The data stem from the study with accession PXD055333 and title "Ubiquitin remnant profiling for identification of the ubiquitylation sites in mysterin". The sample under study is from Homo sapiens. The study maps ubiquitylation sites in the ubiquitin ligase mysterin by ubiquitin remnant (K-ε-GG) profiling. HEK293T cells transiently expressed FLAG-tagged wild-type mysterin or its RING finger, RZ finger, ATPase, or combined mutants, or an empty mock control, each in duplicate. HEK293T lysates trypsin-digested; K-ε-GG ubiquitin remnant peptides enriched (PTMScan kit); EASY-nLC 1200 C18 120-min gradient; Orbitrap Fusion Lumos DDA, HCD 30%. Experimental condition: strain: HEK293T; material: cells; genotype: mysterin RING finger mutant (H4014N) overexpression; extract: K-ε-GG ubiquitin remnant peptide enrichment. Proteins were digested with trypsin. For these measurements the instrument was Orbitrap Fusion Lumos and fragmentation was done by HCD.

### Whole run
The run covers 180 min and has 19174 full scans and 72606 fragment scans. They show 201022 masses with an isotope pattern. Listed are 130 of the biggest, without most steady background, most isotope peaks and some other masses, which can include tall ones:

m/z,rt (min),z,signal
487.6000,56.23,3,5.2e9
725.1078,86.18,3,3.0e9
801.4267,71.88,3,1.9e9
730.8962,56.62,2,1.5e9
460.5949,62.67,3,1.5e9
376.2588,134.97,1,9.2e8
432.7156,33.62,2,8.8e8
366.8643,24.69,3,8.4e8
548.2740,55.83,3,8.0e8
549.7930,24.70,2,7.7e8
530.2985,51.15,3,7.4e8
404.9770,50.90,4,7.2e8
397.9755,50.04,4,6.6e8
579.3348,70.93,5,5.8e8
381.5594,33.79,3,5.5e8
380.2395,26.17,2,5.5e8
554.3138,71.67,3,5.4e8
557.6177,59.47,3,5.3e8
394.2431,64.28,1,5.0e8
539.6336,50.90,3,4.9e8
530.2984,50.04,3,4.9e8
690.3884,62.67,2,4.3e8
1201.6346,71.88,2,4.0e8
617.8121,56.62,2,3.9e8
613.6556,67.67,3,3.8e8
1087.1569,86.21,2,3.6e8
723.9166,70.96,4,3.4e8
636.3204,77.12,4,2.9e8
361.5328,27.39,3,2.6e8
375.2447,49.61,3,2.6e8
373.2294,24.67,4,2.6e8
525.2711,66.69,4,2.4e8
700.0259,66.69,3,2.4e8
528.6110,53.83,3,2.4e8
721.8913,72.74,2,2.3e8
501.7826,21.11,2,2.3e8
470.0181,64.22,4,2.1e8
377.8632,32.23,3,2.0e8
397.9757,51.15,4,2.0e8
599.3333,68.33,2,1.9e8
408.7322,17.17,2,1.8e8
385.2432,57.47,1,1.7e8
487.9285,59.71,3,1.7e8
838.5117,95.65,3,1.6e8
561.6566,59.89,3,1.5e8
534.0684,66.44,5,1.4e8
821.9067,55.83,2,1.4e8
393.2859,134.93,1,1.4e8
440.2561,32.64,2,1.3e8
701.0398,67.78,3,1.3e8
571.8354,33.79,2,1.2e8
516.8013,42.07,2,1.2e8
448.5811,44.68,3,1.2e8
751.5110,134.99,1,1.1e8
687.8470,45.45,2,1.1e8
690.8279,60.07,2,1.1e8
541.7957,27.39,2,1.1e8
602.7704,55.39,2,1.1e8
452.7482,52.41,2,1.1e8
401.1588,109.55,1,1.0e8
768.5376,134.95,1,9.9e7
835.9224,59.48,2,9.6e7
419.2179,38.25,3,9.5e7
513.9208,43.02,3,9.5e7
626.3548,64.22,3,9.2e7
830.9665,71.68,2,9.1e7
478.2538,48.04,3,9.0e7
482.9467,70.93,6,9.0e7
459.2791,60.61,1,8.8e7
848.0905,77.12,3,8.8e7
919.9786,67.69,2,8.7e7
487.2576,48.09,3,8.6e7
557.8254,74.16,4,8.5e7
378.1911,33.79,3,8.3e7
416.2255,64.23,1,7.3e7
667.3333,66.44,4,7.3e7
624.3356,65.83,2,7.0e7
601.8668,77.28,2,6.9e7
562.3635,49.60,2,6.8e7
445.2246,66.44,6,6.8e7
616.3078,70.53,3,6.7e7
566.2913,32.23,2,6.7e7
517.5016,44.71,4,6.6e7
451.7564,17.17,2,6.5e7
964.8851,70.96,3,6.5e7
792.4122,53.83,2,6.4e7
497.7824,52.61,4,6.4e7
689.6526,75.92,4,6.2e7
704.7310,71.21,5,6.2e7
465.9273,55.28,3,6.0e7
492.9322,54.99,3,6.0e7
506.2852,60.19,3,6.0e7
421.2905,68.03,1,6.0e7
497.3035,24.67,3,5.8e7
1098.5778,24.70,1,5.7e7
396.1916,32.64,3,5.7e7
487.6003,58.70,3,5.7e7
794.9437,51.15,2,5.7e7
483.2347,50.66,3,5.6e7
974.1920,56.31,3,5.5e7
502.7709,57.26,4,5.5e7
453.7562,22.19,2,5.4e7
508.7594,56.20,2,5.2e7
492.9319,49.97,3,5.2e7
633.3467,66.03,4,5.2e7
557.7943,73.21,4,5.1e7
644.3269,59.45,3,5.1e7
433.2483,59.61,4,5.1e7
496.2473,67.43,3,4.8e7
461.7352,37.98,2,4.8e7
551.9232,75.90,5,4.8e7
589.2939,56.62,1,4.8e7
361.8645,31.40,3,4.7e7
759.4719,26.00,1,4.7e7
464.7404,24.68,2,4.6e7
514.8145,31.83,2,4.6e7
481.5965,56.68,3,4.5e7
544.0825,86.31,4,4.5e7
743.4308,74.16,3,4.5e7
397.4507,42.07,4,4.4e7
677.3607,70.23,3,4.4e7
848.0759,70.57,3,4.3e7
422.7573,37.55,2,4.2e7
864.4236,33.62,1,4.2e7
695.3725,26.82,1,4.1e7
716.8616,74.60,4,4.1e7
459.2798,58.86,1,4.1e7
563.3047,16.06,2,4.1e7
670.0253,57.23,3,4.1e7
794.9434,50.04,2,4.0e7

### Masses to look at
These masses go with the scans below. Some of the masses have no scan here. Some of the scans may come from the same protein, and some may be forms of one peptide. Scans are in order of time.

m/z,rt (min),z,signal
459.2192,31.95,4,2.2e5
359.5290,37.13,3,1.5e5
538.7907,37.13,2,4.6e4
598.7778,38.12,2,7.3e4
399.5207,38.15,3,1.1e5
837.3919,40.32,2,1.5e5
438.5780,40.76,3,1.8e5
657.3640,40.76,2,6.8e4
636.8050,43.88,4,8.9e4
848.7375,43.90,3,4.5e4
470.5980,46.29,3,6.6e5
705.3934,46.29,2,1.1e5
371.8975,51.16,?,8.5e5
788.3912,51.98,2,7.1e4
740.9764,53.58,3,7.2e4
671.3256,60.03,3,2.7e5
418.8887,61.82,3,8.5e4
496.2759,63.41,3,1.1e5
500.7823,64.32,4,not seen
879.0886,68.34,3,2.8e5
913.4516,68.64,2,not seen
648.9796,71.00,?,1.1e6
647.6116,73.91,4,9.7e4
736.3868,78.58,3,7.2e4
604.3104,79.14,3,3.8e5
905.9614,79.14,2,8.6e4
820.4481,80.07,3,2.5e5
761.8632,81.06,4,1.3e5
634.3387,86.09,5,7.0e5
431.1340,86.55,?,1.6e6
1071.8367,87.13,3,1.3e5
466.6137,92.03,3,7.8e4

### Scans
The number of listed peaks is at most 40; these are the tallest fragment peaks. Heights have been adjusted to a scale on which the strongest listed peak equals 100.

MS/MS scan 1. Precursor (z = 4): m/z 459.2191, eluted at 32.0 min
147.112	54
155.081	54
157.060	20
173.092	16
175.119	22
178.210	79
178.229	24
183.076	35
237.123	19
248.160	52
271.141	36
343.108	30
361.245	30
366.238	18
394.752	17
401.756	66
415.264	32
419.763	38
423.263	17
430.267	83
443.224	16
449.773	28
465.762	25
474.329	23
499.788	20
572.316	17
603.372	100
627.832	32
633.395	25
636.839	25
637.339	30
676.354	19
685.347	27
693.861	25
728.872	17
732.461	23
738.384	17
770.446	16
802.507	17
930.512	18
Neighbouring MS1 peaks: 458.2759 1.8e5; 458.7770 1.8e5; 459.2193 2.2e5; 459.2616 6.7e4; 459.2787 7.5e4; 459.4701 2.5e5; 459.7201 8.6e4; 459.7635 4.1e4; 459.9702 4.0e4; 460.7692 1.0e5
Annotation: {"147.112": "y1", "173.092": "a2", "183.076": "b2-H2O", "343.108": "b3-H2O", "465.762": "y6^2", "572.316": "y8^2", "627.832": "y9-H2O^2", "636.839": "y9^2", "637.339": "y9^2 isotope", "685.347": "y10-NH3^2", "693.861": "y10^2", "930.512": "y6"}
Assignment: EAC[+57.0215]SNENVHK[+114.0429]EFKK
ID confidence: 65%
Could also be: EAC[+57.0215]SNENVHKEFK[+114.0429]K, 25%
The site of the modification is ambiguous.

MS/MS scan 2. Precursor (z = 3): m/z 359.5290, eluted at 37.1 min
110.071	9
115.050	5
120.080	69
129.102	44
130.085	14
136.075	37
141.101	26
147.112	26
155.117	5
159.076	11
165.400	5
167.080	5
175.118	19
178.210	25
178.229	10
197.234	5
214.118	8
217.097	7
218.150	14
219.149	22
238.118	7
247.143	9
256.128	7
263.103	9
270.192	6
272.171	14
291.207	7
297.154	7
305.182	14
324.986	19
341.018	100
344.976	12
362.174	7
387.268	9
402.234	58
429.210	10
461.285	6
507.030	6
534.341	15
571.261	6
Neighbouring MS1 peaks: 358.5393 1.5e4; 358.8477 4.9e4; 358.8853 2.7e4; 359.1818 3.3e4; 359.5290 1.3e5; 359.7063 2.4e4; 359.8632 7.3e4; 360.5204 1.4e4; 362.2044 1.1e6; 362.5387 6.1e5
Annotation: {"120.080": "immonium F", "129.102": "y1-H2O", "130.085": "y1-NH3", "147.112": "y1", "218.150": "y2", "219.149": "a2", "238.118": "internal PSA-H2O", "247.143": "b2", "256.128": "internal PSA", "305.182": "y3", "362.174": "b3", "402.234": "y4", "429.210": "internal DAK[+114.0429]"}
Assignment: VFDAK[+114.0429]PSAK
ID confidence: 99%

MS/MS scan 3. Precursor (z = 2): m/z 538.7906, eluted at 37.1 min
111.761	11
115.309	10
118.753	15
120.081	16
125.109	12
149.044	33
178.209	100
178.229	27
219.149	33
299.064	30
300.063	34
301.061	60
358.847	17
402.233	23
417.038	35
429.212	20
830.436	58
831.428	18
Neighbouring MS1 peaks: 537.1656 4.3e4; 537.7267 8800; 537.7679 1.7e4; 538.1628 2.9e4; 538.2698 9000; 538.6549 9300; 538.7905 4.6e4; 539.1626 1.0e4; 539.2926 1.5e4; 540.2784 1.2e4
Annotation: {"120.081": "immonium F", "219.149": "a2", "402.233": "y4", "429.212": "internal DAK[+114.0429]", "830.436": "y7"}
Assignment: VFDAK[+114.0429]PSAK
ID confidence: 85%

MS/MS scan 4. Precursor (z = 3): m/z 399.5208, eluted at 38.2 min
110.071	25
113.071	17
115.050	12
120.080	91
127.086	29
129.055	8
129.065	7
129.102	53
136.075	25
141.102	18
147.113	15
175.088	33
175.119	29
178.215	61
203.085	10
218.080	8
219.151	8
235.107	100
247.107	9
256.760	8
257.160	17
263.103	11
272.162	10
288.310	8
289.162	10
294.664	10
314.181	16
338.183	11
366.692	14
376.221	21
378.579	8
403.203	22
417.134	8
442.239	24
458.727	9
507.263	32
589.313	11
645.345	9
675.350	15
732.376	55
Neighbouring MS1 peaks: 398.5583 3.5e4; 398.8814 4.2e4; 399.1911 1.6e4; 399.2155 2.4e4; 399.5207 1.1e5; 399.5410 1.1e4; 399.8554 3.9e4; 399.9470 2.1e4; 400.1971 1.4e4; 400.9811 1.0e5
Annotation: {"120.080": "immonium F", "175.119": "y1", "235.107": "a2", "263.103": "b2", "289.162": "y2", "366.692": "y5^2", "403.203": "y3", "458.727": "y7-H2O^2", "645.345": "y4", "732.376": "y5"}
Assignment: DFAMSK[+114.0429]NNR
ID confidence: 99%

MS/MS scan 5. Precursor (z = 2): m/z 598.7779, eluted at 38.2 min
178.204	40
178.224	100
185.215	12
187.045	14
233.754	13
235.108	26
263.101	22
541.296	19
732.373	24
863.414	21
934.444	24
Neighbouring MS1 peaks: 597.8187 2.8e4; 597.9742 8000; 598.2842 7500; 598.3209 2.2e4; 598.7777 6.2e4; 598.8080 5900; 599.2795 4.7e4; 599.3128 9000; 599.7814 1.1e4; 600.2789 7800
Annotation: {"235.108": "a2", "263.101": "b2", "732.373": "y5", "863.414": "y6", "934.444": "y7"}
Assignment: DFAMSK[+114.0429]NNR
ID confidence: 90%

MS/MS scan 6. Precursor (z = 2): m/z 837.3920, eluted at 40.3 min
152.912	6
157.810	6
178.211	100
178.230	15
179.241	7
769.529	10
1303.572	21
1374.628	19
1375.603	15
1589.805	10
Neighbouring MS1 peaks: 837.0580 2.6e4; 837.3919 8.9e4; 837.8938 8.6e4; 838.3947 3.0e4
Annotation: {"1303.572": "y12", "1374.628": "y13"}
Assignment: GK[+114.0429]ADGGAEYATYQTK
ID confidence: 60%

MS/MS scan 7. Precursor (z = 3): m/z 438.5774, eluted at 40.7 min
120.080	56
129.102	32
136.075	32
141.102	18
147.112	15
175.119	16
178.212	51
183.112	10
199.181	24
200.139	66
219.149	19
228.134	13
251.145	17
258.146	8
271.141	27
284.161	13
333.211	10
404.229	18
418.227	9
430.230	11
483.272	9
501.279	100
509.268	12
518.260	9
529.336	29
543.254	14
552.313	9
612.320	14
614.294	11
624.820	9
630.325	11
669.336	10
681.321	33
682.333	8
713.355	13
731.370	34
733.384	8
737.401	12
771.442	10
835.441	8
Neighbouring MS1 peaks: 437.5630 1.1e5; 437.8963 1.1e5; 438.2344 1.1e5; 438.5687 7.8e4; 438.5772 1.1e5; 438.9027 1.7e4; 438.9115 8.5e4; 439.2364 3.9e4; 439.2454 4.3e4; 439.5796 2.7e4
Annotation: {"175.119": "y1", "200.139": "a2", "228.134": "b2", "251.145": "y4^2", "404.229": "y3", "483.272": "y4-H2O", "501.279": "y4", "612.320": "y5-H2O", "630.325": "y5", "713.355": "y6-H2O", "731.370": "y6"}
Assignment: NLLK[+114.0429]TEPTQR
ID confidence: 99%

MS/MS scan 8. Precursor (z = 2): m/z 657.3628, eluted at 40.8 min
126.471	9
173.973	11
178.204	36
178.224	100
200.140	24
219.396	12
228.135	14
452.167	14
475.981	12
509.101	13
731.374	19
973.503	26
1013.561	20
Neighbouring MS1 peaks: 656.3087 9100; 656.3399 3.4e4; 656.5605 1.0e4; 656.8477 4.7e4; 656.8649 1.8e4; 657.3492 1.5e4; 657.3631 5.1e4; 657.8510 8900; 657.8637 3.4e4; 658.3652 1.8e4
Annotation: {"200.140": "a2", "228.135": "b2", "731.374": "y6", "973.503": "y7"}
Assignment: NLLK[+114.0429]TEPTQR
ID confidence: 90%

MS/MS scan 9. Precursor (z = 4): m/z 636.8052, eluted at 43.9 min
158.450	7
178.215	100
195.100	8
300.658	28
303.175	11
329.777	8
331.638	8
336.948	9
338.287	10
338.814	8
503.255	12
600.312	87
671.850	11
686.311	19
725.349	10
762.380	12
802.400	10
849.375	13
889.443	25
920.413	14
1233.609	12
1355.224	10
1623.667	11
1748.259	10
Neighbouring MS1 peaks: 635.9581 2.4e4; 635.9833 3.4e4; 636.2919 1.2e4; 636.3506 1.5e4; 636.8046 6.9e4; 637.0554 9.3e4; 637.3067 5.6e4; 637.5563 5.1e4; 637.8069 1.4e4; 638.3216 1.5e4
Annotation: {"300.658": "y5^2", "303.175": "y2", "503.255": "y4", "600.312": "y5", "671.850": "y11-H2O^2", "686.311": "b8", "762.380": "y12^2", "802.400": "y7", "849.375": "b9", "889.443": "y8", "920.413": "b10"}
Assignment: GKADGGAEYATYQTK[+114.0429]STTPAEQR
ID confidence: 90%

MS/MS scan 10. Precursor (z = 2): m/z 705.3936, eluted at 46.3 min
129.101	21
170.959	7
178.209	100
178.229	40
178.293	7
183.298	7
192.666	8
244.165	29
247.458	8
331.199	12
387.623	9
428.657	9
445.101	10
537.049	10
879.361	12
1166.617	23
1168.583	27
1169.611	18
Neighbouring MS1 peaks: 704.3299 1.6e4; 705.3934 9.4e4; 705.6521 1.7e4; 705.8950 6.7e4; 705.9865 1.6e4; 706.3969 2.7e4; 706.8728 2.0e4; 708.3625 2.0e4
Annotation: {"129.101": "y1-H2O", "244.165": "y2", "331.199": "y3", "1166.617": "b9", "1168.583": "y9"}
Assignment: KIC[+57.0215]ERVHRSPK
ID confidence: 85%

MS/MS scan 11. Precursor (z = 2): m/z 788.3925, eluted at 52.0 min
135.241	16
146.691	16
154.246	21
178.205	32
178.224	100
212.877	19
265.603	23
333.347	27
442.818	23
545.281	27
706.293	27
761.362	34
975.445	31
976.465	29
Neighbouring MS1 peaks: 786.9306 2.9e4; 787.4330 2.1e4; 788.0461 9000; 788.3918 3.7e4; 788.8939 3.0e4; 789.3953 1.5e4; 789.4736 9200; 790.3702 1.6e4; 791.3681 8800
Annotation: {"545.281": "y4", "761.362": "y6", "975.445": "y8"}
Assignment: SLASK[+114.0429]DVESPSWR
ID confidence: 90%

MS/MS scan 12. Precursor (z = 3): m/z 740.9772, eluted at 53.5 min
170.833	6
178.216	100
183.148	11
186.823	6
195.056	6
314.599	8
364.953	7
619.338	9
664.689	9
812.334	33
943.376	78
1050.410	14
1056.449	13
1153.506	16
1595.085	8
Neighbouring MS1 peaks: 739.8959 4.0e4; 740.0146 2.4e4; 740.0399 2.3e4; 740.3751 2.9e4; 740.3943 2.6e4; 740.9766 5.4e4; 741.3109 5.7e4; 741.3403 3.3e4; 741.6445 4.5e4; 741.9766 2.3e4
Annotation: {"812.334": "y6", "943.376": "y7", "1050.410": "b8-H2O", "1056.449": "y8", "1153.506": "y9"}
Assignment: ETM[+15.9949]C[+57.0215]SSK[+114.0429]NPIMSQC[+57.0215]FDR
ID confidence: 90%

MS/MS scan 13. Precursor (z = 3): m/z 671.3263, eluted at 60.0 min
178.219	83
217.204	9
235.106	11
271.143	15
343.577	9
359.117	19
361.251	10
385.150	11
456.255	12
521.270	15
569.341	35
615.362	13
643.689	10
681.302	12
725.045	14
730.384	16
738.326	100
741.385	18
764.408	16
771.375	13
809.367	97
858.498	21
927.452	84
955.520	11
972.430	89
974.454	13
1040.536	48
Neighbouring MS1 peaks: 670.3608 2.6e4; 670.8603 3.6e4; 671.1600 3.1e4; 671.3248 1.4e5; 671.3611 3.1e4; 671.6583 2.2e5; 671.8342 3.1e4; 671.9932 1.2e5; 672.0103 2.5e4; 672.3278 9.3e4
Annotation: {"235.106": "internal YA", "359.117": "internal N[+0.9840]GAD", "361.251": "y3", "456.255": "b4", "521.270": "y4", "569.341": "b5", "681.302": "y5", "738.326": "y6", "741.385": "b7", "809.367": "y7", "927.452": "b9", "972.430": "y8", "1040.536": "b10"}
Assignment: AK[+114.0429]AALN[+0.9840]GADIYAGC[+57.0215]C[+57.0215]TLK
ID confidence: 90%

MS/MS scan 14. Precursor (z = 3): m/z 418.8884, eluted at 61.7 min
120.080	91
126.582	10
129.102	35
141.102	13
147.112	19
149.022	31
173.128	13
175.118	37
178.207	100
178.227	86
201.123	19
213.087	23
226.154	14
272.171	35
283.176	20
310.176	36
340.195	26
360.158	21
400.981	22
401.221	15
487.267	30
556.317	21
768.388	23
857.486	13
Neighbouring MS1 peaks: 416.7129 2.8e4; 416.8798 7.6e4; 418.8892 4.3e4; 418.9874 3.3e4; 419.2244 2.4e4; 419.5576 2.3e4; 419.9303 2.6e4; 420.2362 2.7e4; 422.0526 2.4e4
Annotation: {"120.080": "immonium F", "129.102": "y1-H2O", "147.112": "y1", "310.176": "y2", "340.195": "b2", "487.267": "b3", "556.317": "y4", "768.388": "y6"}
Assignment: K[+114.0429]PFPDFVYK
ID confidence: 99%

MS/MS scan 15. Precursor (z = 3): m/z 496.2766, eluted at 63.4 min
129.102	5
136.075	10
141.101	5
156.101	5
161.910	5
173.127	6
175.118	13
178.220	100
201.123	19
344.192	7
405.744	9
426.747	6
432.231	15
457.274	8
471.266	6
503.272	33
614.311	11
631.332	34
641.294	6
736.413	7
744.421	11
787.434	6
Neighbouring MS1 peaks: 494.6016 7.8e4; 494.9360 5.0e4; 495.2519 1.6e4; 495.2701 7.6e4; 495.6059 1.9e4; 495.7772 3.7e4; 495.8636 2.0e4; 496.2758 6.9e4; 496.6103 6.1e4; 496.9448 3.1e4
Annotation: {"175.118": "y1", "432.231": "y3", "457.274": "internal TK[+114.0429]I", "503.272": "y4", "614.311": "y5-NH3", "631.332": "y5", "744.421": "y6"}
Assignment: QSLATK[+114.0429]IQAAWR
ID confidence: 90%

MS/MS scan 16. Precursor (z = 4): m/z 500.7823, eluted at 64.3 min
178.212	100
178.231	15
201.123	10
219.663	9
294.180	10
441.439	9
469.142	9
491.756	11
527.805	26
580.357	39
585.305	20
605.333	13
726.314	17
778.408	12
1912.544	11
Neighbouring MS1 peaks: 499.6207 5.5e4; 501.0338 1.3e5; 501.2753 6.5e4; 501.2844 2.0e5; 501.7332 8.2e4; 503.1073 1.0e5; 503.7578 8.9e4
Annotation: {"294.180": "y2", "491.756": "y8-NH3^2", "527.805": "b10-H2O^2", "580.357": "b5", "585.305": "y5", "605.333": "y10^2"}
Assignment: LRPVNPNPLATK[+114.0429]GSFFK
ID confidence: 90%

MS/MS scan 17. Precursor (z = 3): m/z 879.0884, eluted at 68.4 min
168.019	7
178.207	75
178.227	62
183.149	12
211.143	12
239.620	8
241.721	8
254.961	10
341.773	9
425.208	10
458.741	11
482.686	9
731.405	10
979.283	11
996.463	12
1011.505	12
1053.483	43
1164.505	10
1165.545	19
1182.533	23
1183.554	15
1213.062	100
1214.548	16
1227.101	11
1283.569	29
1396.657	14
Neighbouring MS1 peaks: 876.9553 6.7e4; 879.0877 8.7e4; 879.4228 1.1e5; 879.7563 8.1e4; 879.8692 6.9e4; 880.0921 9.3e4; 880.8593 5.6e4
Annotation: {"183.149": "a2", "211.143": "b2", "425.208": "y3", "996.463": "y8", "1053.483": "y9", "1164.505": "y10-H2O", "1182.533": "y10", "1213.062": "y20^2", "1283.569": "y11", "1396.657": "y12"}
Assignment: LPPPADYNK[+114.0429]EITEGDEVEVYSR
ID confidence: 90%

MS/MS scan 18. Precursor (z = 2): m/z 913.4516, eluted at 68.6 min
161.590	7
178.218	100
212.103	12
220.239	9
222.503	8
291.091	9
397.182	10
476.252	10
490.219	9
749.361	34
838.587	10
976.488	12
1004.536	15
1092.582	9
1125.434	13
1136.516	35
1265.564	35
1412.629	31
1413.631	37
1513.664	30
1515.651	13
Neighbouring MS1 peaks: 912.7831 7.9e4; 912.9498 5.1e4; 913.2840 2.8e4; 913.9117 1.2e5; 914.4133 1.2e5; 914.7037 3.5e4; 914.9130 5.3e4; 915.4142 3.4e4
Annotation: -
Assignment: unassigned
A peptide near this m/z would explain some peaks: GGAGATFEC[+57.0215]NIC[+57.0215]LETAR [z=2] - y6 749.361, y8 976.488, y9 1136.516, y10 1265.564, y11 1412.629

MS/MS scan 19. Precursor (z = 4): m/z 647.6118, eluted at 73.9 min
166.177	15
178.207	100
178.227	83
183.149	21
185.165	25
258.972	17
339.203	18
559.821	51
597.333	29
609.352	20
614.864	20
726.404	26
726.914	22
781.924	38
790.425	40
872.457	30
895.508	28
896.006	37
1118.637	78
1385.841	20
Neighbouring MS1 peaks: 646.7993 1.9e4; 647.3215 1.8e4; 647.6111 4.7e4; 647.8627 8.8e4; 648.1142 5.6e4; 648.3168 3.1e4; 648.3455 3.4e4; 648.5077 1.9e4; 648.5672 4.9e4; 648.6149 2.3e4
Annotation: {"185.165": "a2", "339.203": "internal PIQ", "559.821": "y8^2", "597.333": "y14^3", "609.352": "y9^2", "726.404": "y11^2", "781.924": "y12-NH3^2", "790.425": "y12^2", "895.508": "y14^2", "896.006": "y14^2 isotope", "1118.637": "y8"}
Assignment: VLQALGSEPIQYAVPVVK[+114.0429]YDRK
ID confidence: 45%
Could also be: VLQALGSEPIQYAVPVVKYDRK[+114.0429], 15%
The site of the modification is ambiguous.

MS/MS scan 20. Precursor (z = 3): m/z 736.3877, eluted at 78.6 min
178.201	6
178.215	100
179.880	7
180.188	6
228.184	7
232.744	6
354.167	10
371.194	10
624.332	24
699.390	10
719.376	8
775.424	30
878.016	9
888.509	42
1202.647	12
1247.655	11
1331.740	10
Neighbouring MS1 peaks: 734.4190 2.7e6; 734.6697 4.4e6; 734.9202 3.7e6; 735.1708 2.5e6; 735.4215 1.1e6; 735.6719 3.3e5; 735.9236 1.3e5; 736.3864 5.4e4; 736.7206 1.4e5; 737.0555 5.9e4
Annotation: {"354.167": "b3-NH3", "371.194": "b3", "775.424": "y6", "888.509": "y7", "1202.647": "y10"}
Assignment: QELAAISYETNVLGFK[+114.0429]GPR
ID confidence: 60%

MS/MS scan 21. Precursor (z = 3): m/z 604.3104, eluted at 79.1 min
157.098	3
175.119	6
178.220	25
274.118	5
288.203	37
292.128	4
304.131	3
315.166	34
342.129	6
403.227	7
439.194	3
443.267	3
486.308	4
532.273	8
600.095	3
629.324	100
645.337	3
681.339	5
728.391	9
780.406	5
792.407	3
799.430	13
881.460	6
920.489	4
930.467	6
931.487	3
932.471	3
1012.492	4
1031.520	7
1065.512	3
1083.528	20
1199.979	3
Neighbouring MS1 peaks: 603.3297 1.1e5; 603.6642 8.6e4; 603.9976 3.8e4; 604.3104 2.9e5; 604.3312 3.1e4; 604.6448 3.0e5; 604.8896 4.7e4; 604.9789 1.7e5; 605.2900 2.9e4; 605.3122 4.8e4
Annotation: {"175.119": "y1", "274.118": "b3-H2O", "288.203": "y2", "292.128": "b3", "304.131": "internal TMA", "315.166": "y5^2", "342.129": "internal PED", "403.227": "y3", "439.194": "b4", "532.273": "y4", "629.324": "y5", "681.339": "b5", "728.391": "y6", "780.406": "b6", "799.430": "y7", "881.460": "b7", "930.467": "y8", "1012.492": "b8", "1031.520": "y9", "1065.512": "b9-H2O", "1083.528": "b9"}
Assignment: GSFFK[+114.0429]VTMAVPEDLR
ID confidence: 99%

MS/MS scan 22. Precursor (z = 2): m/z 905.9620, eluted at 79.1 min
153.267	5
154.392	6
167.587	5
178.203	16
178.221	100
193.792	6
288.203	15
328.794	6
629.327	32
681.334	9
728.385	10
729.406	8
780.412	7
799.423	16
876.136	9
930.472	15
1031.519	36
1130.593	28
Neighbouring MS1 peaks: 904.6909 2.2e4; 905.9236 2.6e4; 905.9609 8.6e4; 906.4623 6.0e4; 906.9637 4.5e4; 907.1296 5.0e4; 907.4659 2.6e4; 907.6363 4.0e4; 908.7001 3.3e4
The same neutral mass as scan 21, in a different charge state and at about the same time. Recurring here: that scan's b5, b6, y2, y5, y6, y7, y8 and y9.
Annotation: {"288.203": "y2", "629.327": "y5", "681.334": "b5", "728.385": "y6", "780.412": "b6", "799.423": "y7", "930.472": "y8", "1031.519": "y9", "1130.593": "y10"}
Assignment: GSFFK[+114.0429]VTMAVPEDLR
ID confidence: 99%

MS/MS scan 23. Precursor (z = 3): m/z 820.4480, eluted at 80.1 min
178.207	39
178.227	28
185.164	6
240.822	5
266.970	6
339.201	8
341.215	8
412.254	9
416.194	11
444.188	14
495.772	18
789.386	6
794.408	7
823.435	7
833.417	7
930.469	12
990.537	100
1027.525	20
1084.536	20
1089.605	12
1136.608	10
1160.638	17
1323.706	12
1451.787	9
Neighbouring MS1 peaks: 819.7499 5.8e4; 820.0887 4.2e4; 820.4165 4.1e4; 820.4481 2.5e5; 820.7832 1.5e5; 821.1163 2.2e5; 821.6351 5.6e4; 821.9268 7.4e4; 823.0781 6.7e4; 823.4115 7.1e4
Annotation: {"185.164": "a2", "339.201": "internal PIQ", "341.215": "b3", "412.254": "b4", "495.772": "y7^2", "794.408": "y5", "930.469": "y15-H2O^2", "990.537": "y7", "1089.605": "y8", "1160.638": "y9", "1323.706": "y10", "1451.787": "y11"}
Assignment: VLQALGSEPIQYAVPVVK[+114.0429]YDR
ID confidence: 90%

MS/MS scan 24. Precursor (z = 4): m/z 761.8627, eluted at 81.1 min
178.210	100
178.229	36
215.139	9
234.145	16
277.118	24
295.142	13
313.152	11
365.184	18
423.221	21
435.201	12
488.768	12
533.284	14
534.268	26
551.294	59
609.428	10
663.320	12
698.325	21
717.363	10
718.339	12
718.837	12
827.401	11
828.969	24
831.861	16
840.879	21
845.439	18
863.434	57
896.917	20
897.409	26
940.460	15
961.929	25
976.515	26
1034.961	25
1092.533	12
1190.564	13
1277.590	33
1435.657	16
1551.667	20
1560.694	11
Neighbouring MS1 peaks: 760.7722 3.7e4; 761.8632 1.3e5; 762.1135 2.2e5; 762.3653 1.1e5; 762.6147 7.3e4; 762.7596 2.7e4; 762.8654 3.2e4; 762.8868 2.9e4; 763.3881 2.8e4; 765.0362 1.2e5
Annotation: {"234.145": "y2", "277.118": "internal FE", "295.142": "internal PSQ-H2O", "313.152": "internal PSQ", "365.184": "y3", "423.221": "b8-H2O^2", "435.201": "b4-NH3", "488.768": "b9^2", "533.284": "b5-H2O", "534.268": "b5-NH3", "551.294": "b5", "698.325": "y6", "717.363": "b7-H2O", "718.339": "y12^2", "718.837": "y12^2 isotope", "831.861": "y14-NH3^2", "845.439": "b8-H2O", "863.434": "b8", "896.917": "y15^2", "940.460": "y7", "976.515": "b9", "1034.961": "y17^2", "1190.564": "y9", "1277.590": "y10", "1435.657": "y12"}
Assignment: QHSVVPSQIFELEDGTSSYK[+114.0429]DFAMSK
ID confidence: 90%

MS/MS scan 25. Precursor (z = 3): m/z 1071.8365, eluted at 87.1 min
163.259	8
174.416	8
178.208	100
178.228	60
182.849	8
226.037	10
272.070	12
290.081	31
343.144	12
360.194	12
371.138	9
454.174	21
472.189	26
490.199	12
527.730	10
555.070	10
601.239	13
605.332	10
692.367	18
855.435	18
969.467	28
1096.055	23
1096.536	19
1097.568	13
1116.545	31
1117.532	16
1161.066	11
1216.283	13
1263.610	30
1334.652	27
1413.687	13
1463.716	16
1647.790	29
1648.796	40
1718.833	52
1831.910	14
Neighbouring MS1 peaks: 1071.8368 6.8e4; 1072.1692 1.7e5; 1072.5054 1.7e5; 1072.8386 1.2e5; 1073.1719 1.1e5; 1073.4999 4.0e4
Annotation: {"272.070": "b2-H2O", "290.081": "b2", "360.194": "internal PVY", "371.138": "b3-H2O", "472.189": "b4-H2O", "490.199": "b4", "605.332": "y4", "692.367": "y5", "855.435": "y6", "969.467": "y7", "1096.055": "y18^2", "1116.545": "y8", "1263.610": "y9", "1334.652": "y10", "1647.790": "y13", "1648.796": "y13 isotope", "1718.833": "y14", "1831.910": "y15"}
Assignment: EC[+57.0215]VTFAADEPVYIAGQQAFFNYSTSK[+114.0429]R
ID confidence: 99%

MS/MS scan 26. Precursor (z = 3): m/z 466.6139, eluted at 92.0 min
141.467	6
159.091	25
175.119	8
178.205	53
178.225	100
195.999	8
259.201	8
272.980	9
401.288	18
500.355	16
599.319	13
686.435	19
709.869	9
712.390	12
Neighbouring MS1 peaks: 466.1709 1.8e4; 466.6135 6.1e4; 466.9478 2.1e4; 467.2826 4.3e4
Annotation: {"159.091": "immonium W", "175.119": "y1", "401.288": "y3", "500.355": "y4", "599.319": "b5", "686.435": "y5"}
Assignment: GK[+114.0429]LDALWVLLR
ID confidence: 99%

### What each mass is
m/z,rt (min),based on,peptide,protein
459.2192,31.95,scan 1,EAC[+57.0215]SNENVHK[+114.0429]EFKK (site uncertain),FXR2
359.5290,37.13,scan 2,VFDAK[+114.0429]PSAK,HNRNPLL
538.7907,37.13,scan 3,VFDAK[+114.0429]PSAK,HNRNPLL
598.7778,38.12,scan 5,DFAMSK[+114.0429]NNR,HNRNPLL
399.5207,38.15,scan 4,DFAMSK[+114.0429]NNR,HNRNPLL
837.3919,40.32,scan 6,GK[+114.0429]ADGGAEYATYQTK (uncertain),"CD46 (or a close relative), if the peptide is right"
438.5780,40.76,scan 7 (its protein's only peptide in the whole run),NLLK[+114.0429]TEPTQR,MAPKAPK2 (rests on one peptide)
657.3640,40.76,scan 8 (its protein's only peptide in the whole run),NLLK[+114.0429]TEPTQR,MAPKAPK2 (rests on one peptide)
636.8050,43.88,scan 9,GKADGGAEYATYQTK[+114.0429]STTPAEQR,CD46 (or a close relative)
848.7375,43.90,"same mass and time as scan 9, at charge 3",GKADGGAEYATYQTK[+114.0429]STTPAEQR,CD46 (or a close relative)
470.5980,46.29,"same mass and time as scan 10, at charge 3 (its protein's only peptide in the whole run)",KIC[+57.0215]ERVHRSPK,ZBED4 (rests on one peptide)
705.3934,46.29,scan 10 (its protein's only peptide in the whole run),KIC[+57.0215]ERVHRSPK,ZBED4 (rests on one peptide)
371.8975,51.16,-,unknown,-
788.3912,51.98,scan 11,SLASK[+114.0429]DVESPSWR,MYO1C
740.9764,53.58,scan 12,ETM[+15.9949]C[+57.0215]SSK[+114.0429]NPIMSQC[+57.0215]FDR,MYO1C
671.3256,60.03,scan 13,AK[+114.0429]AALN[+0.9840]GADIYAGC[+57.0215]C[+57.0215]TLK,HNRNPLL
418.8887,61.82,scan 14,K[+114.0429]PFPDFVYK,DPYSL2
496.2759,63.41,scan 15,QSLATK[+114.0429]IQAAWR,MYO1C
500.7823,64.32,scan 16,LRPVNPNPLATK[+114.0429]GSFFK,FXR2
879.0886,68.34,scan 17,LPPPADYNK[+114.0429]EITEGDEVEVYSR,FXR2
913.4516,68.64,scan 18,unknown,-
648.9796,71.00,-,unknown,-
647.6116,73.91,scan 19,VLQALGSEPIQYAVPVVK[+114.0429]YDRK (only a guess),"MYO1C, if the peptide is right"
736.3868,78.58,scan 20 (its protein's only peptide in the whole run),QELAAISYETNVLGFK[+114.0429]GPR (uncertain),"TULP3, if the peptide is right (rests on one peptide)"
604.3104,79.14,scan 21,GSFFK[+114.0429]VTMAVPEDLR,FXR2
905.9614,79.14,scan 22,GSFFK[+114.0429]VTMAVPEDLR,FXR2
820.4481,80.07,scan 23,VLQALGSEPIQYAVPVVK[+114.0429]YDR,MYO1C
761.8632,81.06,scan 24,QHSVVPSQIFELEDGTSSYK[+114.0429]DFAMSK,HNRNPLL
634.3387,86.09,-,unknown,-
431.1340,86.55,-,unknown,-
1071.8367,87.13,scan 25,EC[+57.0215]VTFAADEPVYIAGQQAFFNYSTSK[+114.0429]R,HNRNPLL
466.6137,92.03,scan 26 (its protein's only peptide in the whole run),GK[+114.0429]LDALWVLLR,ANTXR1 (rests on one peptide)

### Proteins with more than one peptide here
- Scans 1, 16, 17, 21 and 22: 4 peptides of RNA-binding protein FXR2 (FXR2, P51116). These scans cover residues 59-80 and 122-162 of its 673 residues.
- Scans 2, 3, 4, 5, 13, 24 and 25: 5 peptides of Heterogeneous nuclear ribonucleoprotein L-like (HNRNPLL, Q8WVV9). These scans cover residues 126-152, 221-238, 409-437 and 487-495 of its 542 residues.
- Scans 11, 12, 15 and 23: 4 peptides of Unconventional myosin-Ic (MYO1C, O00159). These scans cover residues 400-412, 572-588, 735-746 and 910-930 of its 1063 residues. Scan 19 may belong here too.